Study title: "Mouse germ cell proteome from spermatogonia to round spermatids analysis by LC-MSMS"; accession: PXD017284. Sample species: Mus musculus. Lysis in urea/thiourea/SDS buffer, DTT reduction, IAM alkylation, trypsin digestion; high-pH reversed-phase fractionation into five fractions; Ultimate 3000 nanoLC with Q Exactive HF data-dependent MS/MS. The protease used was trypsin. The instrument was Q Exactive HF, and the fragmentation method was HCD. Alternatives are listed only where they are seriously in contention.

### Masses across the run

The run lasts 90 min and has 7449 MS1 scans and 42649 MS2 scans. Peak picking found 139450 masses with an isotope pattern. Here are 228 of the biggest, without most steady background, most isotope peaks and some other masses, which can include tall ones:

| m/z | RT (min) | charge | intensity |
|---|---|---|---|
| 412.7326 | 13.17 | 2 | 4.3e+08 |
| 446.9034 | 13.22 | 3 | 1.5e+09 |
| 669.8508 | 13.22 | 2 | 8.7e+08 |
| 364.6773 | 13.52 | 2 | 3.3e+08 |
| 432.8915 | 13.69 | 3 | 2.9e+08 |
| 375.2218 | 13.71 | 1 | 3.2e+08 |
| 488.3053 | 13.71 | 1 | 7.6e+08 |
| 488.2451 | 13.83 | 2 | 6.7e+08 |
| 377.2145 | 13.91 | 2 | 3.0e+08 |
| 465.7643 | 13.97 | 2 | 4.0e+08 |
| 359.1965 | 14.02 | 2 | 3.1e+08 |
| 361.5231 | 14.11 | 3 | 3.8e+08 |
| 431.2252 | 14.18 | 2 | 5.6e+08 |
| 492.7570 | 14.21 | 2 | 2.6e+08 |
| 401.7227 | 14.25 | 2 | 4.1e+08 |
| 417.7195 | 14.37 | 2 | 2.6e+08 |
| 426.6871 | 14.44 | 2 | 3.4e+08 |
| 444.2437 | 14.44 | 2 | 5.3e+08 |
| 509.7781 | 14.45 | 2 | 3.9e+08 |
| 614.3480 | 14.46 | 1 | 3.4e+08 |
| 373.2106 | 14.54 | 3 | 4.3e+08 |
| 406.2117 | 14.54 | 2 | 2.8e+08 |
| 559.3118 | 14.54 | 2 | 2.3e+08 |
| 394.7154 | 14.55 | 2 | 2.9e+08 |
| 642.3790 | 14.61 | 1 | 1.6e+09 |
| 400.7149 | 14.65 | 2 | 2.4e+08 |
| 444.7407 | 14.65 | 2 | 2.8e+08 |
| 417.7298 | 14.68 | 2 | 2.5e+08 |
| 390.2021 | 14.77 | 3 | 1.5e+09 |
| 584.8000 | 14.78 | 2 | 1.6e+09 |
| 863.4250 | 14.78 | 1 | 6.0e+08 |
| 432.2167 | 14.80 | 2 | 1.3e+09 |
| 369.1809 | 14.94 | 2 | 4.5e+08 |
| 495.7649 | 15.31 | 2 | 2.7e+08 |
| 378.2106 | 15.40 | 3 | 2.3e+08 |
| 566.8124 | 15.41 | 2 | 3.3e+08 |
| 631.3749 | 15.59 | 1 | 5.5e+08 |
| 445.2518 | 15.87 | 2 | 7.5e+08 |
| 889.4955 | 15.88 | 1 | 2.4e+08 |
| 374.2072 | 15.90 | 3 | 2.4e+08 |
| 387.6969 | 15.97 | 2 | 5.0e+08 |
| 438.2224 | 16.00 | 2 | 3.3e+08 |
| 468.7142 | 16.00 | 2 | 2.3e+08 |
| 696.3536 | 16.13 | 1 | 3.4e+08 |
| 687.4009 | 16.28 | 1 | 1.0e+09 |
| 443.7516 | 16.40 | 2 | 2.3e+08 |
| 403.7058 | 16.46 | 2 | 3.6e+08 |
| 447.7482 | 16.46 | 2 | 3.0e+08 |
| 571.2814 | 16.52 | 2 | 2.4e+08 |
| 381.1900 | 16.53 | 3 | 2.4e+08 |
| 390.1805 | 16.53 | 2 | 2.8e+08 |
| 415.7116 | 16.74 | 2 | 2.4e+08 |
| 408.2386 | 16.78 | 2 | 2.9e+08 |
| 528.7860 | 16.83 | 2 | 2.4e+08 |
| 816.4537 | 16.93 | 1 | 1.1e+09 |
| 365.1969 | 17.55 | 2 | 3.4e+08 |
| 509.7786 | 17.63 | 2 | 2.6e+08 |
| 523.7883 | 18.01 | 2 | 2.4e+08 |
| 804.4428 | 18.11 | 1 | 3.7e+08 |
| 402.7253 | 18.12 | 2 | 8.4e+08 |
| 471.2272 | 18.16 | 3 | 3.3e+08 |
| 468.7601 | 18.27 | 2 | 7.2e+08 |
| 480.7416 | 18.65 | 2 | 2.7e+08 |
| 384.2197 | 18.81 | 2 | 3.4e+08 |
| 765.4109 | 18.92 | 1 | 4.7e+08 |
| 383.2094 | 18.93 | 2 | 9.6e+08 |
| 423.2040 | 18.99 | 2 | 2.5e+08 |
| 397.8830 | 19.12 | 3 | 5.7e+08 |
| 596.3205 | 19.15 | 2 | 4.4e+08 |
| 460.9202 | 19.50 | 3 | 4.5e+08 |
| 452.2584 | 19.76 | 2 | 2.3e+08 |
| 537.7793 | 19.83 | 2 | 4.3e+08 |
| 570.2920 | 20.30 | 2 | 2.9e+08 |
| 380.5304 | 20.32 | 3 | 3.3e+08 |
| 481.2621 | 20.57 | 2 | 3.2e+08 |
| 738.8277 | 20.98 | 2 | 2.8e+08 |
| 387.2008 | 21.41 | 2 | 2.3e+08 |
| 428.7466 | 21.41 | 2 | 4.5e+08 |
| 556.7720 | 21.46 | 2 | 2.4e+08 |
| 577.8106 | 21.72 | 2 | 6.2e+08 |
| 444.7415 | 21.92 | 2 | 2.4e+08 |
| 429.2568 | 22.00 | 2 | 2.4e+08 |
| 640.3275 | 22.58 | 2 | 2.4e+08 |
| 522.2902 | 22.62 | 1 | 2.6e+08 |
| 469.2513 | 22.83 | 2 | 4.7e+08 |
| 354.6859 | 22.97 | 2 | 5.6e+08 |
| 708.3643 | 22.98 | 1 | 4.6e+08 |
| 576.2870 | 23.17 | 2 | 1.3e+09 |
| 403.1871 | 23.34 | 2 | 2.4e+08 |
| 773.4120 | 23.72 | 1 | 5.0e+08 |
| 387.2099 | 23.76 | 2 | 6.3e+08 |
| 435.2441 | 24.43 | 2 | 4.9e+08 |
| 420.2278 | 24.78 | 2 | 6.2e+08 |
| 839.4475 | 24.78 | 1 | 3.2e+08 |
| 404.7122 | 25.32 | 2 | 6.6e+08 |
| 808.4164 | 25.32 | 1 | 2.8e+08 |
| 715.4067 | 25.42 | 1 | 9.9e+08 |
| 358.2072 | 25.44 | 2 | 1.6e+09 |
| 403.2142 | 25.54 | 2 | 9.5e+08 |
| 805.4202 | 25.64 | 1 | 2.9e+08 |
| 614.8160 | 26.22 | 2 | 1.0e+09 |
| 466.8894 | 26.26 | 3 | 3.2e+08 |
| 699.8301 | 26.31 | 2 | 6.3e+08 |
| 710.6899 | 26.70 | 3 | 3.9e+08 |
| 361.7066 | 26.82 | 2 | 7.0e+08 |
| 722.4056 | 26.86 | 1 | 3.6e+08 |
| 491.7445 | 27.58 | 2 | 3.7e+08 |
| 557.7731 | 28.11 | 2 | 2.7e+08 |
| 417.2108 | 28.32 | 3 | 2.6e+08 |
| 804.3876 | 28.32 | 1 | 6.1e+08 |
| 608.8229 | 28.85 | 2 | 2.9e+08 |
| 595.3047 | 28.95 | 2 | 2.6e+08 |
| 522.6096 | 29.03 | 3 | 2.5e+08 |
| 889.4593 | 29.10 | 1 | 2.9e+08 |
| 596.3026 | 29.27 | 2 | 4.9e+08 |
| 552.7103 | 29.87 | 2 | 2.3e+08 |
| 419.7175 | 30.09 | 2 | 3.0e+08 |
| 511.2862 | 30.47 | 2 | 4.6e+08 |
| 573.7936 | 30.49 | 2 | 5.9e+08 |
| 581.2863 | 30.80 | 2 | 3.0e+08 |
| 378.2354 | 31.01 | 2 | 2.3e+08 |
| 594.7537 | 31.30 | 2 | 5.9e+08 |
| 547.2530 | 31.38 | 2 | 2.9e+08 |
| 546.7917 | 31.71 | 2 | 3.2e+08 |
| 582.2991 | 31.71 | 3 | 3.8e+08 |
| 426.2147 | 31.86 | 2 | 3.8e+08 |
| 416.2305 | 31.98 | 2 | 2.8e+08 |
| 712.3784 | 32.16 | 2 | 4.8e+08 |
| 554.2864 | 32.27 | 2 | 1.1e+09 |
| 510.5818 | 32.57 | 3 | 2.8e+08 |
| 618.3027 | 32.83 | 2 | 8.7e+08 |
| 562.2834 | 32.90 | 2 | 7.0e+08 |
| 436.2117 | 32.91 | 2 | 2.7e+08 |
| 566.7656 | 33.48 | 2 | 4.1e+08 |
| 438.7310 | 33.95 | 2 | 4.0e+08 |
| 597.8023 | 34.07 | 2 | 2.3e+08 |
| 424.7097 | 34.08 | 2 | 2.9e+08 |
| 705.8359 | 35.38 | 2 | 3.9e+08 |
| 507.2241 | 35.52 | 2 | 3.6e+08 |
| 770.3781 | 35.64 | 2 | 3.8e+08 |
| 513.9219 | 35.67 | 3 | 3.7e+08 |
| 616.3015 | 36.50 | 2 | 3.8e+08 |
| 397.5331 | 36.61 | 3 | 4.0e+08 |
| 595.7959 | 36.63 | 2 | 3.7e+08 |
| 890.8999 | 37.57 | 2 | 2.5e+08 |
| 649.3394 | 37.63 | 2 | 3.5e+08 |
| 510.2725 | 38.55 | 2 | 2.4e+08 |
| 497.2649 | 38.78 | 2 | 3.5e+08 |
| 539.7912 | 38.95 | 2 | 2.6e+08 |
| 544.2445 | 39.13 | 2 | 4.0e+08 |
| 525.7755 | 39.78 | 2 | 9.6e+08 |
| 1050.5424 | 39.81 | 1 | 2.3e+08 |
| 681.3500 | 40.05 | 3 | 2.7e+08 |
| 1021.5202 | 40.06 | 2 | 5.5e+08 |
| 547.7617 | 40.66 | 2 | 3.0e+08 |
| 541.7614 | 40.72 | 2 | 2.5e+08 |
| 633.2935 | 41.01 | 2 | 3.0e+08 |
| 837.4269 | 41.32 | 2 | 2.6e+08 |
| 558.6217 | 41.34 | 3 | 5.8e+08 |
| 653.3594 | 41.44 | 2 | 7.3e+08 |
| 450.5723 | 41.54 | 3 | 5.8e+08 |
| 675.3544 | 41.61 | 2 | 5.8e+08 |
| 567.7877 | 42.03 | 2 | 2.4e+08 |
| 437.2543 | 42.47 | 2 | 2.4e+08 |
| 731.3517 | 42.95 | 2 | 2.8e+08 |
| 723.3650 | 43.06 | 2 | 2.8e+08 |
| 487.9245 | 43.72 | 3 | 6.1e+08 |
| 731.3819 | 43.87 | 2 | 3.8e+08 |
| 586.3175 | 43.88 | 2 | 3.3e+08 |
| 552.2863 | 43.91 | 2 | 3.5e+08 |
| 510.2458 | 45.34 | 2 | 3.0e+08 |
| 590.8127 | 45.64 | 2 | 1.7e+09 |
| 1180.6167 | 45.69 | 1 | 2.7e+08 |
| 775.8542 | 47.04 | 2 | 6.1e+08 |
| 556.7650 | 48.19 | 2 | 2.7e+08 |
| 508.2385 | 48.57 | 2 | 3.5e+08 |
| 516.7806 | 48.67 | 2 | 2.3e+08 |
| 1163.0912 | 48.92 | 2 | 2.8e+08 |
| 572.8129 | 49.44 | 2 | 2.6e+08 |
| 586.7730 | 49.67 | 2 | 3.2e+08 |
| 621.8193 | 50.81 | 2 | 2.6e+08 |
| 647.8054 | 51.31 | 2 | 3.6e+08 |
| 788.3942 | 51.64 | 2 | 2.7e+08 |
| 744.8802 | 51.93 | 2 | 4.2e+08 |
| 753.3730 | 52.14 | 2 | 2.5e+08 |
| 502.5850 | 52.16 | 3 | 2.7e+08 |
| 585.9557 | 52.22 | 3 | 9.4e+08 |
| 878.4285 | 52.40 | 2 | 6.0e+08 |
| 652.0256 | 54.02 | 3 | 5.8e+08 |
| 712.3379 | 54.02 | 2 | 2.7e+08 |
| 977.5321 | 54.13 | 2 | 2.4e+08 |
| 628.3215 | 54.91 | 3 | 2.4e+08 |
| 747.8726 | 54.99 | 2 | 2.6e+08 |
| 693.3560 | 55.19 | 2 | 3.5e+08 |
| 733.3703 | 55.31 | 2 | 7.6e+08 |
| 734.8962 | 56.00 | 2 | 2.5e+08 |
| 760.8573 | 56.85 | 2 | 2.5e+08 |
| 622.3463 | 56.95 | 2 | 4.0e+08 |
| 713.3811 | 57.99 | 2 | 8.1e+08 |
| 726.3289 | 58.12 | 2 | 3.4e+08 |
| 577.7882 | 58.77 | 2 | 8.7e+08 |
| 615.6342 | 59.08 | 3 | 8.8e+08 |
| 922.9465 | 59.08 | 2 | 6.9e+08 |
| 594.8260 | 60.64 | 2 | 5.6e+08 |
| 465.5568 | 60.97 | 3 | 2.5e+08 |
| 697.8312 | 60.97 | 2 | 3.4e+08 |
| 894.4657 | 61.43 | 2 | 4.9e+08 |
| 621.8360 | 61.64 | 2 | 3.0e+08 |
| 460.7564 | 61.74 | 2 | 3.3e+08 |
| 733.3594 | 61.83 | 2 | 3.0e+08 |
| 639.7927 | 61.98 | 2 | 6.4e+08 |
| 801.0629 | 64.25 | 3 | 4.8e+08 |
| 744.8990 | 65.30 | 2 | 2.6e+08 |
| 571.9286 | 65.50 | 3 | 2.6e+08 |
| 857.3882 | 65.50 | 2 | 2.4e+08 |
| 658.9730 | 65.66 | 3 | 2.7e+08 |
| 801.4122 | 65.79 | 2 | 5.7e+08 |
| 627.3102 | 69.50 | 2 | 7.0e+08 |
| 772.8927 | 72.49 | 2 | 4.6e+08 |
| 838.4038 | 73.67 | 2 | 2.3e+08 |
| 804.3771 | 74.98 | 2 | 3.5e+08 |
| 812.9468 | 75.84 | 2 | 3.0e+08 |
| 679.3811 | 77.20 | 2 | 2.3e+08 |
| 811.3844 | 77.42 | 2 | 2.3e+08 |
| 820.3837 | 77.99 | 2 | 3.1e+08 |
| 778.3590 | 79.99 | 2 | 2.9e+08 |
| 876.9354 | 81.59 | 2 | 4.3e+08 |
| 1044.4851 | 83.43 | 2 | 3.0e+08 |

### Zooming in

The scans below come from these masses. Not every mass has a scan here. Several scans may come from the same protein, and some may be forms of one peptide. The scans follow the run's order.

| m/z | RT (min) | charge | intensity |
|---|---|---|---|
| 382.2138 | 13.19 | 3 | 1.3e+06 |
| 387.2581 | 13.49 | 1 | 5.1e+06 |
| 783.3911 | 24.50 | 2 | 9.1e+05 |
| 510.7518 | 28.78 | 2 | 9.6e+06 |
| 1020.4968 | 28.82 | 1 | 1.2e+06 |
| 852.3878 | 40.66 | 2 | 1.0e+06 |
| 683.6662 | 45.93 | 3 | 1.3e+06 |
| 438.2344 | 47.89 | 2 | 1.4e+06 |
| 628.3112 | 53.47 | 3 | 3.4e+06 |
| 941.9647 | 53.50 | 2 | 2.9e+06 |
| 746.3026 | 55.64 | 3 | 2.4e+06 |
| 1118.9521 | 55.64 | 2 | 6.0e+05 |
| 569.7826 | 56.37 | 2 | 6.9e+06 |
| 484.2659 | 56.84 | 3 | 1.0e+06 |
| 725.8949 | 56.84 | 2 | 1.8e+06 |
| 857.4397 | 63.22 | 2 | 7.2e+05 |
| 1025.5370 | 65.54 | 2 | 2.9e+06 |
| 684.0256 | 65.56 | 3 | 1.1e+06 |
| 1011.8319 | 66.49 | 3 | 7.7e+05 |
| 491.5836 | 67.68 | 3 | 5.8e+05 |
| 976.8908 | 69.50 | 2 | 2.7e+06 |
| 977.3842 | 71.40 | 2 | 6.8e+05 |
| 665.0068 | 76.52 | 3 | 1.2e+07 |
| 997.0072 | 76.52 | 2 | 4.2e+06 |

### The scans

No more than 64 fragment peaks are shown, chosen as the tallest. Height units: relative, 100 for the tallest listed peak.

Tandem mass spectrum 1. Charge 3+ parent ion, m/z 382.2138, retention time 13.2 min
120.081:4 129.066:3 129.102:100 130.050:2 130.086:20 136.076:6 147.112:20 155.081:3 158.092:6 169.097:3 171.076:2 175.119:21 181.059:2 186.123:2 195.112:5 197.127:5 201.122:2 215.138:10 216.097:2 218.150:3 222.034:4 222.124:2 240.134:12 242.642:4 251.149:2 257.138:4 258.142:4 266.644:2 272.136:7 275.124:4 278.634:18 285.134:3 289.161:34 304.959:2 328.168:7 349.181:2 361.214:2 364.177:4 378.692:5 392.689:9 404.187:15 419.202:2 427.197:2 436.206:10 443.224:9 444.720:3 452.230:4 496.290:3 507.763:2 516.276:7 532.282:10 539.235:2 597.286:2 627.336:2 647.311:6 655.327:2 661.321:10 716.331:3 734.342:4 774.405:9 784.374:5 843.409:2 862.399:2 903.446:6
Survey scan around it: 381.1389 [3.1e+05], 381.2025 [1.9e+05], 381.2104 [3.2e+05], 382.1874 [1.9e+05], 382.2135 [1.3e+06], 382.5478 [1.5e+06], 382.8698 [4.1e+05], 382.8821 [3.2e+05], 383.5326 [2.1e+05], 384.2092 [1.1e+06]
Likeliest peptide: LKELEKDNR
Match probability: 99%
Protein: Protein Daple (Ccdc88c, Q6VGS5)
Assigned peaks: 175.12 (y1+), 289.16 (y2+), 404.19 (y3+), 532.28 (y4+), 266.64 (y4++), 661.32 (y5+), 774.41 (y6+), 903.45 (y7+), 452.23 (y7++), 516.28 (y8++), 158.09 (y1-NH3+), 272.14 (y2-NH3+), 443.22 (y7-H2O++), 507.76 (y8-NH3++)

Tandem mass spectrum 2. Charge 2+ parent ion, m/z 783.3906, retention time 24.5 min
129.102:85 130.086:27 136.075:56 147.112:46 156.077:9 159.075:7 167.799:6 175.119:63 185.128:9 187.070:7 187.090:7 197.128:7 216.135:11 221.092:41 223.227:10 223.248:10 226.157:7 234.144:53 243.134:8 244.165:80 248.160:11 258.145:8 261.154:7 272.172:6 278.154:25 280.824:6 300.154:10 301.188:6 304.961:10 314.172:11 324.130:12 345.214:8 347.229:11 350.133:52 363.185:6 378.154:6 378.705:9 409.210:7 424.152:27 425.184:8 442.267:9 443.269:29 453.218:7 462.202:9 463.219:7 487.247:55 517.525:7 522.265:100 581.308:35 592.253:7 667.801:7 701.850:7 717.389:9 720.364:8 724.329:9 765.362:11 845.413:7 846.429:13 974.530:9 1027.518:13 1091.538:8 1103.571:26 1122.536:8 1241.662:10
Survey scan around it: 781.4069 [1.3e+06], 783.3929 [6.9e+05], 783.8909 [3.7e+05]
Likeliest peptide: YGELEKENQQLSK
Match probability: 99%
Protein: Protein Daple (Ccdc88c, Q6VGS5)
Assigned peaks: 147.11 (y1+), 234.14 (y2+), 347.23 (y3+), 717.39 (y6+), 846.43 (y7+), 974.53 (y8+), 1103.57 (y9+), 701.85 (y12++), 221.09 (b2+), 350.13 (b3+), 463.22 (b4+), 592.25 (b5+), 720.36 (b6+), 129.10 (y1-H2O+), 130.09 (y1-NH3+), 216.14 (y2-H2O+), 300.15 (internal GEL), 136.08 (imm(Y))

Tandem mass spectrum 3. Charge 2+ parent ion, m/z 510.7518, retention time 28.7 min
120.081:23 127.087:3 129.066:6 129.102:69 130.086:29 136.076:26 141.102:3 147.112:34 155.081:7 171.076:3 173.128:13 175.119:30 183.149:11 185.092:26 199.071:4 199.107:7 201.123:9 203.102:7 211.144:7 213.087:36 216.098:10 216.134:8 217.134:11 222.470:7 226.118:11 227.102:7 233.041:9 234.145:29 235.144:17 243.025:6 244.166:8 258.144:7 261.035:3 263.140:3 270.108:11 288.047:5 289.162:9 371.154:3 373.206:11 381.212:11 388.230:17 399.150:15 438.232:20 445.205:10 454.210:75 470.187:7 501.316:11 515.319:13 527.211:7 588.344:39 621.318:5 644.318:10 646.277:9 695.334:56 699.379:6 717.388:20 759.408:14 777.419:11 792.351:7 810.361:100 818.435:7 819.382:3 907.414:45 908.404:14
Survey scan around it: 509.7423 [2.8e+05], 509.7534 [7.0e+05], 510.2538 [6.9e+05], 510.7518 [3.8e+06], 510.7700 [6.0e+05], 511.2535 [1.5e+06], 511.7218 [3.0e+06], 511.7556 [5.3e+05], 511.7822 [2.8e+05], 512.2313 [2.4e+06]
Likeliest peptide: IPDGEAGFSK
Match probability: 99%
Protein: Endosome/lysosome-associated apoptosis and autophagy regulator 1 (Elapor1, A2AFS3)
Assigned peaks: 147.11 (y1+), 234.15 (y2+), 381.21 (y3+), 438.23 (y4+), 695.33 (y7+), 810.36 (y8+), 907.41 (y9+), 454.21 (y9++), 211.14 (b2+), 129.10 (y1-H2O+), 130.09 (y1-NH3+), 216.13 (y2-H2O+), 792.35 (y8-H2O+), 445.21 (y9-H2O++), 183.15 (a2+), 129.07 (internal AG), 185.09 (internal PD-CO), 213.09 (internal PD), 270.11 (internal PDG), 399.15 (internal PDGE), 470.19 (internal PDGEA), 527.21 (internal PDGEAG), 120.08 (imm(F))

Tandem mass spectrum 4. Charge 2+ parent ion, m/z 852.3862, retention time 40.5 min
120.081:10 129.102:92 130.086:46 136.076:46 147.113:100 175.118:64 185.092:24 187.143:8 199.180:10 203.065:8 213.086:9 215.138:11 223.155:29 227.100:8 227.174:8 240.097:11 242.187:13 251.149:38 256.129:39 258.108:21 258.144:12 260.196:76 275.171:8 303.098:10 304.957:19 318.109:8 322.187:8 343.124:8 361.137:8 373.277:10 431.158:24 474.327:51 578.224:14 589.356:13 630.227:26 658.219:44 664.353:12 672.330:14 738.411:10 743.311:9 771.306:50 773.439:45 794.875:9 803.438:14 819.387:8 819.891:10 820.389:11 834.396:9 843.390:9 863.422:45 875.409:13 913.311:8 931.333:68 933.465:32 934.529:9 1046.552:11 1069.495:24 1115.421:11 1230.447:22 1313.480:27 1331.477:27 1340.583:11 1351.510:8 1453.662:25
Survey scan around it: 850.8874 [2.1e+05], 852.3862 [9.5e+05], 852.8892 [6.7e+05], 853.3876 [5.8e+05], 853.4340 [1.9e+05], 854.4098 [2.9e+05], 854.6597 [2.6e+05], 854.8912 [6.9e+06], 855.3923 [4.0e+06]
Likeliest peptide: DSGTC(+57.02)HLC(+57.02)PSN(+0.98)TILK
Match probability: 99%
Protein: Endosome/lysosome-associated apoptosis and autophagy regulator 1 (Elapor1, A2AFS3)
Assigned peaks: 147.11 (y1+), 260.20 (y2+), 373.28 (y3+), 474.33 (y4+), 589.36 (y5+), 773.44 (y7+), 933.47 (y8+), 1046.55 (y9+), 672.33 (y11++), 794.88 (y14++), 203.07 (b2+), 361.14 (b4+), 658.22 (b6+), 771.31 (b7+), 931.33 (b8+), 1115.42 (b10+), 1230.45 (b11+), 129.10 (y1-H2O+), 130.09 (y1-NH3+), 242.19 (y2-H2O+), 343.12 (b4-H2O+), 1313.48 (b12-H2O+), 630.23 (a6+), 743.31 (a7+), 843.39 (prec-H2O++), 185.09 (internal PS), 187.14 (internal TI-CO), 199.18 (internal IL-CO), 215.14 (internal TI), 223.16 (internal HL-CO), 227.17 (internal IL), 251.15 (internal HL)

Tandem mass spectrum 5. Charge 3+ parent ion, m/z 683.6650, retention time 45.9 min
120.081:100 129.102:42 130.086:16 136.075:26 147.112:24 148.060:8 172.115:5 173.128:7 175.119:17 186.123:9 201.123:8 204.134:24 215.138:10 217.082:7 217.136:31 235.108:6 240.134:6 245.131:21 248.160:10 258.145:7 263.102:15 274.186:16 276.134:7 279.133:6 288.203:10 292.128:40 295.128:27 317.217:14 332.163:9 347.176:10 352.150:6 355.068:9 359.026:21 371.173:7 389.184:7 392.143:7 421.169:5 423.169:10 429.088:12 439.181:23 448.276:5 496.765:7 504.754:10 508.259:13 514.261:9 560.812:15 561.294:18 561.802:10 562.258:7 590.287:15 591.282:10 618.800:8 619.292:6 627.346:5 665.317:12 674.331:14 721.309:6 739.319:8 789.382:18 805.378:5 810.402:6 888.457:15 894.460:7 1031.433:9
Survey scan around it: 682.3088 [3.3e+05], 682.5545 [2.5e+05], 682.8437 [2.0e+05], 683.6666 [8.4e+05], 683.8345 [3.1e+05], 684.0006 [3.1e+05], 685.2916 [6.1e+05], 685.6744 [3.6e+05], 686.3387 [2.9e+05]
Likeliest peptide: FDELKEQHQSMDISLTK
Match probability: 90%
Protein: Protein Daple (Ccdc88c, Q6VGS5)
Assigned peaks: 147.11 (y1+), 248.16 (y2+), 448.28 (y4+), 894.46 (y8+), 263.10 (b2+), 392.14 (b3+), 129.10 (y1-H2O+), 130.09 (y1-NH3+), 235.11 (a2+), 120.08 (imm(F))

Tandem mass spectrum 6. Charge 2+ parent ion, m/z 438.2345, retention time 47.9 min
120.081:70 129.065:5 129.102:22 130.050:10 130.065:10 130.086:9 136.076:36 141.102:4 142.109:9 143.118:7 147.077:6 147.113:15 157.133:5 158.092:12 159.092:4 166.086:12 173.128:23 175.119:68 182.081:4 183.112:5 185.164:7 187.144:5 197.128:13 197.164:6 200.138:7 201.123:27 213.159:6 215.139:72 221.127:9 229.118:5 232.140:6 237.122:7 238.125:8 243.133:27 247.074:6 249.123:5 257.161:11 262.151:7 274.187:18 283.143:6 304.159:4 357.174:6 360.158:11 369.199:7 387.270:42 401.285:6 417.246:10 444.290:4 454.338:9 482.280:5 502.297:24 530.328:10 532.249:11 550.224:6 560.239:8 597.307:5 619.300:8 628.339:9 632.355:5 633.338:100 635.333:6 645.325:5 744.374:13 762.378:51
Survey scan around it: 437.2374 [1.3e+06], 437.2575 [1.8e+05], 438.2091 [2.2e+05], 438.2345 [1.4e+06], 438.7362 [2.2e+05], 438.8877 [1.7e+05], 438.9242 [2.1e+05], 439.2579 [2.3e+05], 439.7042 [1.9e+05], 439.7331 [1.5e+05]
Likeliest peptide: LEMDLVR
Match probability: 99%
Protein: Protein Daple (Ccdc88c, Q6VGS5)
Assigned peaks: 175.12 (y1+), 274.19 (y2+), 387.27 (y3+), 502.30 (y4+), 633.34 (y5+), 762.38 (y6+), 243.13 (b2+), 158.09 (y1-NH3+), 257.16 (y2-NH3+), 744.37 (y6-H2O+), 215.14 (a2+), 185.16 (internal LV-CO), 201.12 (internal DL-CO), 213.16 (internal LV), 229.12 (internal DL), 247.07 (internal MD), 360.16 (internal MDL)

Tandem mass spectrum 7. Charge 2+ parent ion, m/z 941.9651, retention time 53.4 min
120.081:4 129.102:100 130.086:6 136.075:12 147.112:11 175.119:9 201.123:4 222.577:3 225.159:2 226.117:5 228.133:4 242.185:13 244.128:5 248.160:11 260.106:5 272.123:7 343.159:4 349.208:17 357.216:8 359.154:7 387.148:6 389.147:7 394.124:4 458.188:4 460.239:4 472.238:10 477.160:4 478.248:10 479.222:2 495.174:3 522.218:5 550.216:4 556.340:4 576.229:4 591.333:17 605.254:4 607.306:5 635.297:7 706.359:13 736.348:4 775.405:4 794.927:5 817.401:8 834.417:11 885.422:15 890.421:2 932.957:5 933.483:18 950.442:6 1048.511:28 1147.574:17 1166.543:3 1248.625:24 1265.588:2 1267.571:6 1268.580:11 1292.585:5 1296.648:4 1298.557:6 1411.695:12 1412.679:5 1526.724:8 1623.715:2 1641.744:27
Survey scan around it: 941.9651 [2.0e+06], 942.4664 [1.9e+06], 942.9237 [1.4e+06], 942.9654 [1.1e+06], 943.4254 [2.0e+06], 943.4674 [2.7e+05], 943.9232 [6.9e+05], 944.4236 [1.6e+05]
Likeliest peptide: IKDDYTVDVQDLETTK
Match probability: 99%
Protein: SUN domain-containing ossification factor (Suco, Q8C341)
Assigned peaks: 147.11 (y1+), 248.16 (y2+), 349.21 (y3+), 478.25 (y4+), 591.33 (y5+), 706.36 (y6+), 834.42 (y7+), 933.48 (y8+), 1048.51 (y9+), 1147.57 (y10+), 1248.63 (y11+), 1411.70 (y12+), 1526.72 (y13+), 1641.74 (y14+), 885.42 (y15++), 242.19 (b2+), 357.22 (b3+), 472.24 (b4+), 635.30 (b5+), 736.35 (b6+), 950.44 (b8+), 1292.59 (b11+), 129.10 (y1-H2O+), 130.09 (y1-NH3+), 460.24 (y4-H2O+), 225.16 (b2-NH3+), 817.40 (b7-H2O+), 607.31 (a5+), 932.96 (prec-H2O++), 201.12 (internal TV), 228.13 (internal VQ), 244.13 (internal KD), 343.16 (internal DVQ), 359.15 (internal KDD), 394.12 (internal DDY), 458.19 (internal DVQD), 522.22 (internal KDDY), 136.08 (imm(Y))

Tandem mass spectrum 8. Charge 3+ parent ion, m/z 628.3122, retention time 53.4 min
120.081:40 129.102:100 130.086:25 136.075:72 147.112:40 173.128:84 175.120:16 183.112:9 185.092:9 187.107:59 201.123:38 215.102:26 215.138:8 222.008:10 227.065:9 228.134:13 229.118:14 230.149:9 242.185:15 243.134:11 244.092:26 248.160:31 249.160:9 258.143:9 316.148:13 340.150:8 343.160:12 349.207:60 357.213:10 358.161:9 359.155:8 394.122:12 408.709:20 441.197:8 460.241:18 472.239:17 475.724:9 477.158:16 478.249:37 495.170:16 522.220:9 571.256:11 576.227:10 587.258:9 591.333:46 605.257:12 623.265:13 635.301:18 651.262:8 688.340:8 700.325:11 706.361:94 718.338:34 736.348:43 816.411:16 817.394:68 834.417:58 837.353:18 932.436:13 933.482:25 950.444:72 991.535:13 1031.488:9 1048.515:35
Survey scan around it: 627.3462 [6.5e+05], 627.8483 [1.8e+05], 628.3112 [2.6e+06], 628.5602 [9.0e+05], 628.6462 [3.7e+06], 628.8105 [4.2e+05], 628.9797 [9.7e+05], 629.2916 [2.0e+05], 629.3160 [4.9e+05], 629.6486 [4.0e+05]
Same neutral mass as scan 7, at another charge and at about the same time. The peaks in common include that scan's y2+, y3+, y4+, y5+, y6+, y7+, y8+ and y9+.
Likeliest peptide: IKDDYTVDVQDLETTK
Match probability: 99%
Protein: SUN domain-containing ossification factor (Suco, Q8C341)
Assigned peaks: 147.11 (y1+), 248.16 (y2+), 349.21 (y3+), 478.25 (y4+), 591.33 (y5+), 706.36 (y6+), 834.42 (y7+), 933.48 (y8+), 1048.52 (y9+), 242.19 (b2+), 357.21 (b3+), 472.24 (b4+), 635.30 (b5+), 736.35 (b6+), 950.44 (b8+), 475.72 (b8++), 129.10 (y1-H2O+), 130.09 (y1-NH3+), 230.15 (y2-H2O+), 460.24 (y4-H2O+), 816.41 (y7-H2O+), 408.71 (y7-H2O++), 718.34 (b6-H2O+), 932.44 (b8-H2O+), 173.13 (internal TV-CO), 183.11 (internal TV-H2O), 187.11 (internal VD-CO), 201.12 (internal TV), 215.10 (internal VD), 215.14 (internal LE-CO), 228.13 (internal VQ), 229.12 (internal DL), 243.13 (internal LE), 244.09 (internal QD), 316.15 (internal TVD), 340.15 (internal DLE-H2O), 343.16 (internal DVQ), 358.16 (internal DLE), 359.16 (internal KDD), 394.12 (internal DDY), 495.17 (internal DDYT), 522.22 (internal KDDY), 136.08 (imm(Y))

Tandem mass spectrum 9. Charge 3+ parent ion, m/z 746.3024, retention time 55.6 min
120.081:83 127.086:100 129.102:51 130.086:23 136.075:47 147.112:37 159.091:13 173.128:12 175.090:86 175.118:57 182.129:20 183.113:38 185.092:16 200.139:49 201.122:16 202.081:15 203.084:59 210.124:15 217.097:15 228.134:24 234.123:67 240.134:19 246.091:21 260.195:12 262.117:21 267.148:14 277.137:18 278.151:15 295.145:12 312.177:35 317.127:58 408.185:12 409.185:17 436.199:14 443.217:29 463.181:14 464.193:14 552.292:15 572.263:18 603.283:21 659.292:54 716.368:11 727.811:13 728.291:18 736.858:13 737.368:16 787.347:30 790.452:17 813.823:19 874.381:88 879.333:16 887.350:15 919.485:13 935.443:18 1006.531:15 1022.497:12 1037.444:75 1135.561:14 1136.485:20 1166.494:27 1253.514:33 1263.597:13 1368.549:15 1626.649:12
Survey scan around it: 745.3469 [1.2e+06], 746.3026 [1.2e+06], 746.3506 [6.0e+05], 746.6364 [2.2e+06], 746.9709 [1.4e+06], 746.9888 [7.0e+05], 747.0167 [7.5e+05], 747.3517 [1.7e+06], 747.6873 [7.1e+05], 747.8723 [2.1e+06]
Likeliest peptide: AMNFFGNSN(+0.98)SEYSQSEMHR
Match probability: 90%
Could also be: AMNFFGN(+0.98)SNSEYSQSEMHR, 5%
Localization is not certain.
Protein: PAS domain containing repressor 1 (Pasd1, J9JI72)
Assigned peaks under the best match: 175.12 (y1+), 312.18 (y2+), 443.22 (y3+), 572.26 (y4+), 659.29 (y5+), 787.35 (y6+), 874.38 (y7+), 1037.44 (y8+), 1166.49 (y9+), 1253.51 (y10+), 1368.55 (y11+), 728.29 (y12++), 1626.65 (y14+), 813.82 (y14++), 887.35 (y15++), 203.08 (b2+), 317.13 (b3+), 464.19 (b4+), 175.09 (a2+), 436.20 (a4+), 202.08 (internal NS), 234.12 (internal NF-CO), 246.09 (internal MN), 262.12 (internal NF), 267.15 (internal FF-CO), 295.15 (internal FF), 409.19 (internal NFF), 120.08 (imm(F)), 136.08 (imm(Y))

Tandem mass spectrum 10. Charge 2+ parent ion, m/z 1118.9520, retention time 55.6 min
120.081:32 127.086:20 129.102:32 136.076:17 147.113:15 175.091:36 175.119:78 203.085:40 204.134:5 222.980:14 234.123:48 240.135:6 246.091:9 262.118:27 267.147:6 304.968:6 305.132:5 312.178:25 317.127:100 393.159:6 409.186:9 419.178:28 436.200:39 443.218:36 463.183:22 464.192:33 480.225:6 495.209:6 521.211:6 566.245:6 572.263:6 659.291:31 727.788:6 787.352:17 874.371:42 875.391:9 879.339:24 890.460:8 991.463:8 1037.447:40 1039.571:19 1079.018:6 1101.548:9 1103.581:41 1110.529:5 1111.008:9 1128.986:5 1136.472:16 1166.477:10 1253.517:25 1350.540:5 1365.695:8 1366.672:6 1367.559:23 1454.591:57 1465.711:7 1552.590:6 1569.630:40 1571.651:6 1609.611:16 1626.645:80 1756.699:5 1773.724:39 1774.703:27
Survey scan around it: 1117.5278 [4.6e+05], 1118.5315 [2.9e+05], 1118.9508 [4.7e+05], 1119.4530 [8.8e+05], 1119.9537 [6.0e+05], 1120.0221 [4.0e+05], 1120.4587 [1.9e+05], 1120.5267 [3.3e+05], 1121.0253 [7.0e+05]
The same neutral mass as scan 9, in a different charge state and at about the same time. A modification may sit on another residue here, which would move the fragments between the two sites. The peaks in common include scan 9's y4+, y5+, y6+, y7+, y8+, y9+, y10+ and y14+.
Likeliest peptide: AMNFFGN(+0.98)SNSEYSQSEMHR
Match probability: 99%
Protein: PAS domain containing repressor 1 (Pasd1, J9JI72)
Assigned peaks: 175.12 (y1+), 312.18 (y2+), 443.22 (y3+), 572.26 (y4+), 659.29 (y5+), 787.35 (y6+), 874.37 (y7+), 1037.45 (y8+), 1166.48 (y9+), 1253.52 (y10+), 1367.56 (y11+), 1454.59 (y12+), 1569.63 (y13+), 1626.65 (y14+), 1773.72 (y15+), 203.09 (b2+), 317.13 (b3+), 464.19 (b4+), 1350.54 (y11-NH3+), 1552.59 (y13-NH3+), 1609.61 (y14-NH3+), 1756.70 (y15-NH3+), 175.09 (a2+), 436.20 (a4+), 234.12 (internal NF-CO), 246.09 (internal MN), 262.12 (internal NF), 393.16 (internal MNF), 409.19 (internal NFF), 120.08 (imm(F)), 136.08 (imm(Y))

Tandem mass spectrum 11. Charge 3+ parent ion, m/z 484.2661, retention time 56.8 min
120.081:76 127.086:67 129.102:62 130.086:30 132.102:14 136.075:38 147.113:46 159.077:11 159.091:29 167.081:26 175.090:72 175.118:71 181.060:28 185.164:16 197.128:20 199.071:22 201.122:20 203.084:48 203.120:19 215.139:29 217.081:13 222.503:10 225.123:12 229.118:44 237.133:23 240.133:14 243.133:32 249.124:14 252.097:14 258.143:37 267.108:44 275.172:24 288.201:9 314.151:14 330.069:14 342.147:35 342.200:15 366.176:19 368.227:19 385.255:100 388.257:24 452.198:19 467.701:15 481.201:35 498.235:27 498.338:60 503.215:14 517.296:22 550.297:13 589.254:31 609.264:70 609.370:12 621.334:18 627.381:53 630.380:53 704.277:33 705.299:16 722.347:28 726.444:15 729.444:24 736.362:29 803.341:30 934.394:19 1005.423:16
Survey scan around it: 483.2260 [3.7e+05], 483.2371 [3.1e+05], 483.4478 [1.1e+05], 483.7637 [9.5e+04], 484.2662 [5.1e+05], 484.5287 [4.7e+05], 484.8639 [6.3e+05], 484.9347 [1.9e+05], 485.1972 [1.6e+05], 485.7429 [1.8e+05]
Likeliest peptide: HEVDQLVLELQK
Match probability: 99%
Protein: Protein Daple (Ccdc88c, Q6VGS5)
Assigned peaks: 147.11 (y1+), 275.17 (y2+), 388.26 (y3+), 517.30 (y4+), 630.38 (y5+), 729.44 (y6+), 267.11 (b2+), 366.18 (b3+), 481.20 (b4+), 609.26 (b5+), 722.35 (b6+), 129.10 (y1-H2O+), 130.09 (y1-NH3+), 258.14 (y2-NH3+), 342.20 (internal VLE)

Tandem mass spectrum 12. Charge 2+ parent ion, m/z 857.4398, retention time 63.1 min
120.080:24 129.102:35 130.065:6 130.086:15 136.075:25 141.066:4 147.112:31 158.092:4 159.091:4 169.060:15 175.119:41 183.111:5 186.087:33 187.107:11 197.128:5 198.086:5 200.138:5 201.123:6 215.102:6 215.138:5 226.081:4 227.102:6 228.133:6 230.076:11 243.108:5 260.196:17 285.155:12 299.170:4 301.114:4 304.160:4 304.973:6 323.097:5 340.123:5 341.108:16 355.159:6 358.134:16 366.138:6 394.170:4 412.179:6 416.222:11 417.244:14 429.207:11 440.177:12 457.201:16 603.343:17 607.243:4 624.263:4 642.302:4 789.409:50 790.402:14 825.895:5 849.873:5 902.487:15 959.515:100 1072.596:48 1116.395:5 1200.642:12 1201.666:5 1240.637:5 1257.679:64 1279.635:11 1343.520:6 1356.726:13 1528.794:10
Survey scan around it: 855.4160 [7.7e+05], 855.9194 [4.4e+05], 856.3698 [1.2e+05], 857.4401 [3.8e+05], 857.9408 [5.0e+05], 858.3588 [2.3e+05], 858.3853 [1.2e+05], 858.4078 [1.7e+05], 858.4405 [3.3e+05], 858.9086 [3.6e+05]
Likeliest peptide: GQGDVGQLGLGESVLER
Match probability: 99%
Protein: Regulator of chromosome condensation (Rcc1, Q8VE37)
Assigned peaks: 175.12 (y1+), 304.16 (y2+), 417.24 (y3+), 603.34 (y5+), 789.41 (y7+), 902.49 (y8+), 959.52 (y9+), 1072.60 (y10+), 1200.64 (y11+), 1257.68 (y12+), 1528.79 (y15+), 186.09 (b2+), 243.11 (b3+), 358.13 (b4+), 457.20 (b5+), 1240.64 (y12-NH3+), 169.06 (b2-NH3+), 226.08 (b3-NH3+), 340.12 (b4-H2O+), 341.11 (b4-NH3+), 440.18 (b5-NH3+), 1279.64 (b14-H2O+), 158.09 (a2+), 429.21 (a5+), 187.11 (internal SV), 215.10 (internal DV), 228.13 (internal GLG), 285.16 (internal VGQ), 299.17 (internal GQL), 301.11 (internal QGD)

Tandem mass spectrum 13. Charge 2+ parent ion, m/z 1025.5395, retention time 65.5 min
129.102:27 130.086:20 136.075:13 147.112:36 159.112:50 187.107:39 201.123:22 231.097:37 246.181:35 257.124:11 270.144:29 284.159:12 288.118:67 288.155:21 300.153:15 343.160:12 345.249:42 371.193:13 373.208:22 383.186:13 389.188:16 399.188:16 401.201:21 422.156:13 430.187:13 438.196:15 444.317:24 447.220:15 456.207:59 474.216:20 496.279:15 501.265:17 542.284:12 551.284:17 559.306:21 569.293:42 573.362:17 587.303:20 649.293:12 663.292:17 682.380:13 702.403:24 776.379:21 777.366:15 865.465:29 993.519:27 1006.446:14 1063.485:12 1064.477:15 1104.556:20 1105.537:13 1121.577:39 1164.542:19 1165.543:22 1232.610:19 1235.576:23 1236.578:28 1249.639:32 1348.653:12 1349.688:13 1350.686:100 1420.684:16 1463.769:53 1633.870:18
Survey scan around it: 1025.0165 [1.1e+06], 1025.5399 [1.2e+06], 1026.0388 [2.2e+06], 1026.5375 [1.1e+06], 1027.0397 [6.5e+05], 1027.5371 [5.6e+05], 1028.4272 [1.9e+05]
Likeliest peptide: SVTEGLLTQQQYEEVVVK
Match probability: 99%
Protein: Protein Abitram (Abitram, Q80ZQ9)
Assigned peaks: 147.11 (y1+), 246.18 (y2+), 345.25 (y3+), 444.32 (y4+), 573.36 (y5+), 702.40 (y6+), 865.47 (y7+), 993.52 (y8+), 1121.58 (y9+), 1249.64 (y10+), 1350.69 (y11+), 1463.77 (y12+), 1633.87 (y14+), 187.11 (b2+), 288.16 (b3+), 474.22 (b5+), 587.30 (b6+), 129.10 (y1-H2O+), 130.09 (y1-NH3+), 1104.56 (y9-NH3+), 1232.61 (y10-NH3+), 270.14 (b3-H2O+), 399.19 (b4-H2O+), 456.21 (b5-H2O+), 569.29 (b6-H2O+), 682.38 (b7-H2O+), 159.11 (a2+), 559.31 (a6+), 201.12 (internal VT), 231.10 (internal TE), 257.12 (internal QQ), 288.12 (internal TEG), 300.15 (internal EGL), 401.20 (internal TEGL), 422.16 (internal YEE), 136.08 (imm(Y))

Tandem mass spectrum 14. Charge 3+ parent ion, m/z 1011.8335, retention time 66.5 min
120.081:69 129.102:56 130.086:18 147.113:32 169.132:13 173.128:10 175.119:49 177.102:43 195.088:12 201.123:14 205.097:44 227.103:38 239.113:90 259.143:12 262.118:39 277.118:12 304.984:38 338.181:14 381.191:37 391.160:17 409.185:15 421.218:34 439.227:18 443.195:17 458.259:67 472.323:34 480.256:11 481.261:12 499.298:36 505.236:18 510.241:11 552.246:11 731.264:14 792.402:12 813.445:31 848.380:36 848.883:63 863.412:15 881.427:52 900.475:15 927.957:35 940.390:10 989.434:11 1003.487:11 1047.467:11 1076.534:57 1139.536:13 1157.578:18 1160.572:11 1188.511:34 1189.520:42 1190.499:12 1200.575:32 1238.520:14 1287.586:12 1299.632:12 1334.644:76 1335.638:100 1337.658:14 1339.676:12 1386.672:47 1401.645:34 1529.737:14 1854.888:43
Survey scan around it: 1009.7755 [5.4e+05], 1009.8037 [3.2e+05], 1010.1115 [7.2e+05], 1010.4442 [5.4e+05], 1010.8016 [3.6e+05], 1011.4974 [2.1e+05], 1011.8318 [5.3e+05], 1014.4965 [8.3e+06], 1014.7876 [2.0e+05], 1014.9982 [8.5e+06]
Likeliest peptide: HTVTPVMDPSLPEVKEDEQSPEDALLR isolated at M+1
Match probability: 90%
Protein: SUN domain-containing ossification factor (Suco, Q8C341)
Assigned peaks: 175.12 (y1+), 472.32 (y4+), 813.45 (y7+), 900.48 (y8+), 1157.58 (y10+), 1401.65 (y12+), 1529.74 (y13+), 1854.89 (y16+), 927.96 (y16++), 1076.53 (y19++), 239.11 (b2+), 338.18 (b3+), 439.23 (b4+), 421.22 (b4-H2O+), 863.41 (b8-H2O+), 1160.57 (b11-H2O+), 1386.67 (b13-H2O+), 443.20 (internal PVMD)

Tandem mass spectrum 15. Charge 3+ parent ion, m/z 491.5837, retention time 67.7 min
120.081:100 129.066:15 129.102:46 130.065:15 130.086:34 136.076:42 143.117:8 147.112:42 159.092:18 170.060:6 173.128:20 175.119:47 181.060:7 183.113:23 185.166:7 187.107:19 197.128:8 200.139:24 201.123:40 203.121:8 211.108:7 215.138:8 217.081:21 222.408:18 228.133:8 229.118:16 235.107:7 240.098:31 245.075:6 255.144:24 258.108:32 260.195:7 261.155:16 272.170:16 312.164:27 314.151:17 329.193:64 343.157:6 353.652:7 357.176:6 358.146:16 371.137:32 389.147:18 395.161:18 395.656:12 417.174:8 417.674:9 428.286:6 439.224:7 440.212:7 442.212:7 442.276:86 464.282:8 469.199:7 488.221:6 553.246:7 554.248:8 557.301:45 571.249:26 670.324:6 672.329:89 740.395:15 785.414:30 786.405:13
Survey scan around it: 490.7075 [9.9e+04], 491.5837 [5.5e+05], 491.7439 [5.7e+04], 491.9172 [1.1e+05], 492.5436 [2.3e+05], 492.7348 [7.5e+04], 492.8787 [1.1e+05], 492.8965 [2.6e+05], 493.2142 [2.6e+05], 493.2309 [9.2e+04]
Likeliest peptide: EQMVTVIDDLGPR
Match probability: 99%
Protein: PAS domain containing repressor 1 (Pasd1, J9JI72)
Assigned peaks: 175.12 (y1+), 272.17 (y2+), 329.19 (y3+), 442.28 (y4+), 557.30 (y5+), 672.33 (y6+), 785.41 (y7+), 258.11 (b2+), 389.15 (b3+), 488.22 (b4+), 255.14 (y2-NH3+), 312.16 (y3-NH3+), 240.10 (b2-H2O+), 371.14 (b3-H2O+), 571.25 (b5-H2O+), 670.32 (b6-H2O+), 173.13 (internal VT-CO), 183.11 (internal VT-H2O), 201.12 (internal VT), 229.12 (internal ID)

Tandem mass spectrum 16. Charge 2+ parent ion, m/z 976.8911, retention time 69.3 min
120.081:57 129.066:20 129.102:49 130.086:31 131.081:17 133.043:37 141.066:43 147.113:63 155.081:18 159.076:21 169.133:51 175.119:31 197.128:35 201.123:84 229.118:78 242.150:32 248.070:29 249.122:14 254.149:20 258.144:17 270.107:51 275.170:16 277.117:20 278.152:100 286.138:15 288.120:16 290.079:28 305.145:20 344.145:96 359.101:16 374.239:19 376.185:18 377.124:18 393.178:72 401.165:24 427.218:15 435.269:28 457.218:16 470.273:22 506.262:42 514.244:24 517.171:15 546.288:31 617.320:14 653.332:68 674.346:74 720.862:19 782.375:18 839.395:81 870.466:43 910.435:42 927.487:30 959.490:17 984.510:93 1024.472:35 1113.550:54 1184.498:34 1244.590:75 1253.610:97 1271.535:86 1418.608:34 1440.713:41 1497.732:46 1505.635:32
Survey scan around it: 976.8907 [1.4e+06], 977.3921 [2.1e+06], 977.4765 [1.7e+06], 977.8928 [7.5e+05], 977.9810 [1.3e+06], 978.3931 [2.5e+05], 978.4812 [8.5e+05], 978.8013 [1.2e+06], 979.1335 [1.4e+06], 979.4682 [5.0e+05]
Likeliest peptide: GTEC(+57.02)SFSC(+57.02)NAGEFLDMK
Match probability: 99%
Protein: Endosome/lysosome-associated apoptosis and autophagy regulator 1 (Elapor1, A2AFS3)
Assigned peaks: 147.11 (y1+), 278.15 (y2+), 393.18 (y3+), 506.26 (y4+), 653.33 (y5+), 782.38 (y6+), 839.40 (y7+), 910.44 (y8+), 1024.47 (y9+), 1184.50 (y10+), 1271.54 (y11+), 1418.61 (y12+), 1505.64 (y13+), 159.08 (b2+), 288.12 (b3+), 129.10 (y1-H2O+), 130.09 (y1-NH3+), 141.07 (b2-H2O+), 270.11 (b3-H2O+), 517.17 (b5-H2O+), 131.08 (a2+), 376.19 (internal FLD), 120.08 (imm(F)), 133.04 (imm(C(cam)))
Likely interfering peptide: DIDLGPVMEGGPVGAGDVQK, charge 2, m/z 977.48; its peaks: 229.12 (b2+), 275.17 (y2+), 344.15 (b3+), 374.24 (y3+), 546.29 (y5+), 617.32 (y6+), 674.35 (y7+), 870.47 (y9+), 927.49 (y10+), 984.51 (y11+), 1113.55 (y12+), 1244.59 (y13+), 1440.71 (y15+), 1497.73 (y16+)

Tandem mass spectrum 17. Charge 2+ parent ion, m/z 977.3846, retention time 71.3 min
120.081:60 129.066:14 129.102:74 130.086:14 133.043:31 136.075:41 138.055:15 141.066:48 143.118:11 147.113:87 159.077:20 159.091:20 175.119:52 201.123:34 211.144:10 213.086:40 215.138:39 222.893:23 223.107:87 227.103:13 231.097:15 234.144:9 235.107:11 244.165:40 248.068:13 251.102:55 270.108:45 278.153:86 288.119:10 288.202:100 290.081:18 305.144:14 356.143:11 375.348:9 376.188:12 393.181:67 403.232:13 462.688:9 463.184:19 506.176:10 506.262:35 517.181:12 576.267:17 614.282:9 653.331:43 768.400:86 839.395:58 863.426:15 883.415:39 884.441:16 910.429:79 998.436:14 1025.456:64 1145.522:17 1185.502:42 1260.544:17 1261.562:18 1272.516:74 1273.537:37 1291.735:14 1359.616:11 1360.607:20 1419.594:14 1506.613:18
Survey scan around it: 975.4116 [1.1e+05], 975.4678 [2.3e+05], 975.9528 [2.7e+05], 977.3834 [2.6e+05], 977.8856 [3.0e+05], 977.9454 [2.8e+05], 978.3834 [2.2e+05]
Relative to scan 16, this peptide measures about 0.99 Da heavier. Shared peaks include scan 16's b3+, y1+, y2+, y3+, y4+, y5+, y7+ and y8+. Shifted by that mass: that scan's y9+ to 1025.46, y10+ to 1185.50, y11+ to 1272.52, y12+ to 1419.59, y13+ to 1506.61.
Likeliest peptide: GTEC(+57.02)SFSC(+57.02)N(+0.98)AGEFLDMK
Match probability: 99%
Protein: Endosome/lysosome-associated apoptosis and autophagy regulator 1 (Elapor1, A2AFS3)
Assigned peaks: 147.11 (y1+), 278.15 (y2+), 393.18 (y3+), 506.26 (y4+), 653.33 (y5+), 839.40 (y7+), 910.43 (y8+), 1025.46 (y9+), 1185.50 (y10+), 1272.52 (y11+), 1419.59 (y12+), 1506.61 (y13+), 159.08 (b2+), 288.12 (b3+), 129.10 (y1-H2O+), 130.09 (y1-NH3+), 141.07 (b2-H2O+), 270.11 (b3-H2O+), 517.18 (b5-H2O+), 129.07 (internal AG), 213.09 (internal TE-H2O), 231.10 (internal TE), 235.11 (internal SF), 248.07 (internal C(+57.02)S), 290.08 (internal EC(+57.02)), 376.19 (internal FLD), 120.08 (imm(F)), 133.04 (imm(C(cam)))

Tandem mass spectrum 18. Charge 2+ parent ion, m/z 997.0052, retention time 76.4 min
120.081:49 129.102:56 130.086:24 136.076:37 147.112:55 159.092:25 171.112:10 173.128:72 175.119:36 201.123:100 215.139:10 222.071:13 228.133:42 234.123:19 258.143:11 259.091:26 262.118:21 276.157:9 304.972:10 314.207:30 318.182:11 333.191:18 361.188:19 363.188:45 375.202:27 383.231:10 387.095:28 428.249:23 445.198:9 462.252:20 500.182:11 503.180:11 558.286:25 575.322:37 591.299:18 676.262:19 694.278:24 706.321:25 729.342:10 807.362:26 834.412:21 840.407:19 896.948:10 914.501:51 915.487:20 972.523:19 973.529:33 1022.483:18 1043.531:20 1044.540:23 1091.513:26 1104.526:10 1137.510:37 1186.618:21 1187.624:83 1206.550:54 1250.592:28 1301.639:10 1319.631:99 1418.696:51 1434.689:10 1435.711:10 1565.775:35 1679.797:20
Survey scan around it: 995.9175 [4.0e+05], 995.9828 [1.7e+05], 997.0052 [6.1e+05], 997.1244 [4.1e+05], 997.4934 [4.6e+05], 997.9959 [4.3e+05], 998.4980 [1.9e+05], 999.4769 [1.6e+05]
Likeliest peptide: SLLNFVLDEQKDEVSEK
Match probability: 99%
Protein: PAS domain containing repressor 1 (Pasd1, J9JI72)
Assigned peaks: 147.11 (y1+), 276.16 (y2+), 363.19 (y3+), 462.25 (y4+), 591.30 (y5+), 706.32 (y6+), 834.41 (y7+), 1091.51 (y9+), 1206.55 (y10+), 1319.63 (y11+), 1418.70 (y12+), 1565.78 (y13+), 1679.80 (y14+), 840.41 (y14++), 896.95 (y15++), 201.12 (b2+), 314.21 (b3+), 428.25 (b4+), 575.32 (b5+), 129.10 (y1-H2O+), 130.09 (y1-NH3+), 258.14 (y2-H2O+), 1301.64 (y11-H2O+), 558.29 (b5-NH3+), 173.13 (a2+), 228.13 (internal LN), 234.12 (internal NF-CO), 262.12 (internal NF), 361.19 (internal NFV), 375.20 (internal LNF), 120.08 (imm(F))

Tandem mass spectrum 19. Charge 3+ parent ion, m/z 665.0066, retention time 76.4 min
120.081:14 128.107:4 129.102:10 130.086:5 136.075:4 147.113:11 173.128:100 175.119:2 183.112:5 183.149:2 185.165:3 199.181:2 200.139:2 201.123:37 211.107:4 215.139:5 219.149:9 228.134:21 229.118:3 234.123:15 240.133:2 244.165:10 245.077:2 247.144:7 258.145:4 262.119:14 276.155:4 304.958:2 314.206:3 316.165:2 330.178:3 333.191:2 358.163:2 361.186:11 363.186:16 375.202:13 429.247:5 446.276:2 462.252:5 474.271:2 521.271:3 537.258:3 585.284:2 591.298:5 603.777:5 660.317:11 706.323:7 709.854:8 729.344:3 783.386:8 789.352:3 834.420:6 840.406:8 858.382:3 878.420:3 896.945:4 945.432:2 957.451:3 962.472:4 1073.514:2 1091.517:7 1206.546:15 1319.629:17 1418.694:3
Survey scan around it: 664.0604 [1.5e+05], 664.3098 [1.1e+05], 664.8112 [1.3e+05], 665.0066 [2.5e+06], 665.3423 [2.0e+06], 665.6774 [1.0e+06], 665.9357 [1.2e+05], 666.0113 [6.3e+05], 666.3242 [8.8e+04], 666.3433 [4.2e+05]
The same neutral mass as scan 18, at another charge and at about the same time. Recurring here: scan 18's y6+, y7+, y9+, y10+, y11+, y12+, y14++ and y15++.
Likeliest peptide: SLLNFVLDEQKDEVSEK
Match probability: 99%
Protein: PAS domain containing repressor 1 (Pasd1, J9JI72)
Assigned peaks: 147.11 (y1+), 276.16 (y2+), 363.19 (y3+), 462.25 (y4+), 591.30 (y5+), 706.32 (y6+), 834.42 (y7+), 962.47 (y8+), 1091.52 (y9+), 1206.55 (y10+), 603.78 (y10++), 1319.63 (y11+), 660.32 (y11++), 1418.69 (y12+), 709.85 (y12++), 783.39 (y13++), 840.41 (y14++), 896.95 (y15++), 201.12 (b2+), 314.21 (b3+), 129.10 (y1-H2O+), 130.09 (y1-NH3+), 258.15 (y2-H2O+), 1073.51 (y9-H2O+), 537.26 (y9-H2O++), 183.11 (b2-H2O+), 173.13 (a2+), 200.14 (internal LN-CO), 219.15 (internal FV-CO), 228.13 (internal LN), 229.12 (internal LD), 234.12 (internal NF-CO), 245.08 (internal DE), 247.14 (internal FV), 262.12 (internal NF), 361.19 (internal NFV), 375.20 (internal LNF), 474.27 (internal LNFV), 120.08 (imm(F))

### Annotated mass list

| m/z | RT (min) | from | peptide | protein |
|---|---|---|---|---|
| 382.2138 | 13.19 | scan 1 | LKELEKDNR | Ccdc88c |
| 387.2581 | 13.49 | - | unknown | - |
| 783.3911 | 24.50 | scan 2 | YGELEKENQQLSK | Ccdc88c |
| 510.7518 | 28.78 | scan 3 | IPDGEAGFSK | Elapor1 |
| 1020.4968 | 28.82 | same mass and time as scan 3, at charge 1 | IPDGEAGFSK | Elapor1 |
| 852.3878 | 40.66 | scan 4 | DSGTC(+57.02)HLC(+57.02)PSN(+0.98)TILK | Elapor1 |
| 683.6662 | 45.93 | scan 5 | FDELKEQHQSMDISLTK | Ccdc88c |
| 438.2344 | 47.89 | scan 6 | LEMDLVR | Ccdc88c |
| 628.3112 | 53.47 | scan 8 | IKDDYTVDVQDLETTK | Suco |
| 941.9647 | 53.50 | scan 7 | IKDDYTVDVQDLETTK | Suco |
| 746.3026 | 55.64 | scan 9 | AMNFFGNSN(+0.98)SEYSQSEMHR (site uncertain) | Pasd1 |
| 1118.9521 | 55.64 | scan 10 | AMNFFGN(+0.98)SNSEYSQSEMHR | Pasd1 |
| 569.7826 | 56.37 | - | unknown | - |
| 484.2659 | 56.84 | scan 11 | HEVDQLVLELQK | Ccdc88c |
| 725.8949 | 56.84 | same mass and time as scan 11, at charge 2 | HEVDQLVLELQK | Ccdc88c |
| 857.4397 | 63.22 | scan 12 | GQGDVGQLGLGESVLER | Rcc1 |
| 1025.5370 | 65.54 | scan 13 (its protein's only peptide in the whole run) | SVTEGLLTQQQYEEVVVK | Abitram (rests on one peptide) |
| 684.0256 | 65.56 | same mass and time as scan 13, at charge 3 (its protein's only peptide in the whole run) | SVTEGLLTQQQYEEVVVK | Abitram (rests on one peptide) |
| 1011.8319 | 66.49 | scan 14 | HTVTPVMDPSLPEVKEDEQSPEDALLR isolated at M+1 | Suco |
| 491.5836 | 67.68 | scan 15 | EQMVTVIDDLGPR | Pasd1 |
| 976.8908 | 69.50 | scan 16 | GTEC(+57.02)SFSC(+57.02)NAGEFLDMK | Elapor1 |
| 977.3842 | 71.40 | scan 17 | GTEC(+57.02)SFSC(+57.02)N(+0.98)AGEFLDMK | Elapor1 |
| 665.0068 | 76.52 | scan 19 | SLLNFVLDEQKDEVSEK | Pasd1 |
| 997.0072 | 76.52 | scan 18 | SLLNFVLDEQKDEVSEK | Pasd1 |

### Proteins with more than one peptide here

- Scans 1, 2, 5, 6 and 11: 5 peptides of Protein Daple (Ccdc88c, Q6VGS5). These scans cover residues 282-293, 328-334, 496-508, 883-891 and 1291-1307 of its 2009 residues.
- Scans 3, 4, 16 and 17: 3 peptides of Endosome/lysosome-associated apoptosis and autophagy regulator 1 (Elapor1, A2AFS3). These scans cover residues 88-104, 610-624 and 719-728 of its 1009 residues.
- Scans 7, 8 and 14: 2 peptides of SUN domain-containing ossification factor (Suco, Q8C341). These scans cover residues 86-101 and 848-874 of its 1250 residues.
- Scans 9, 10, 15, 18 and 19: 3 peptides of PAS domain containing repressor 1 (Pasd1, J9JI72). These scans cover residues 132-148 and 582-613 of its 758 residues.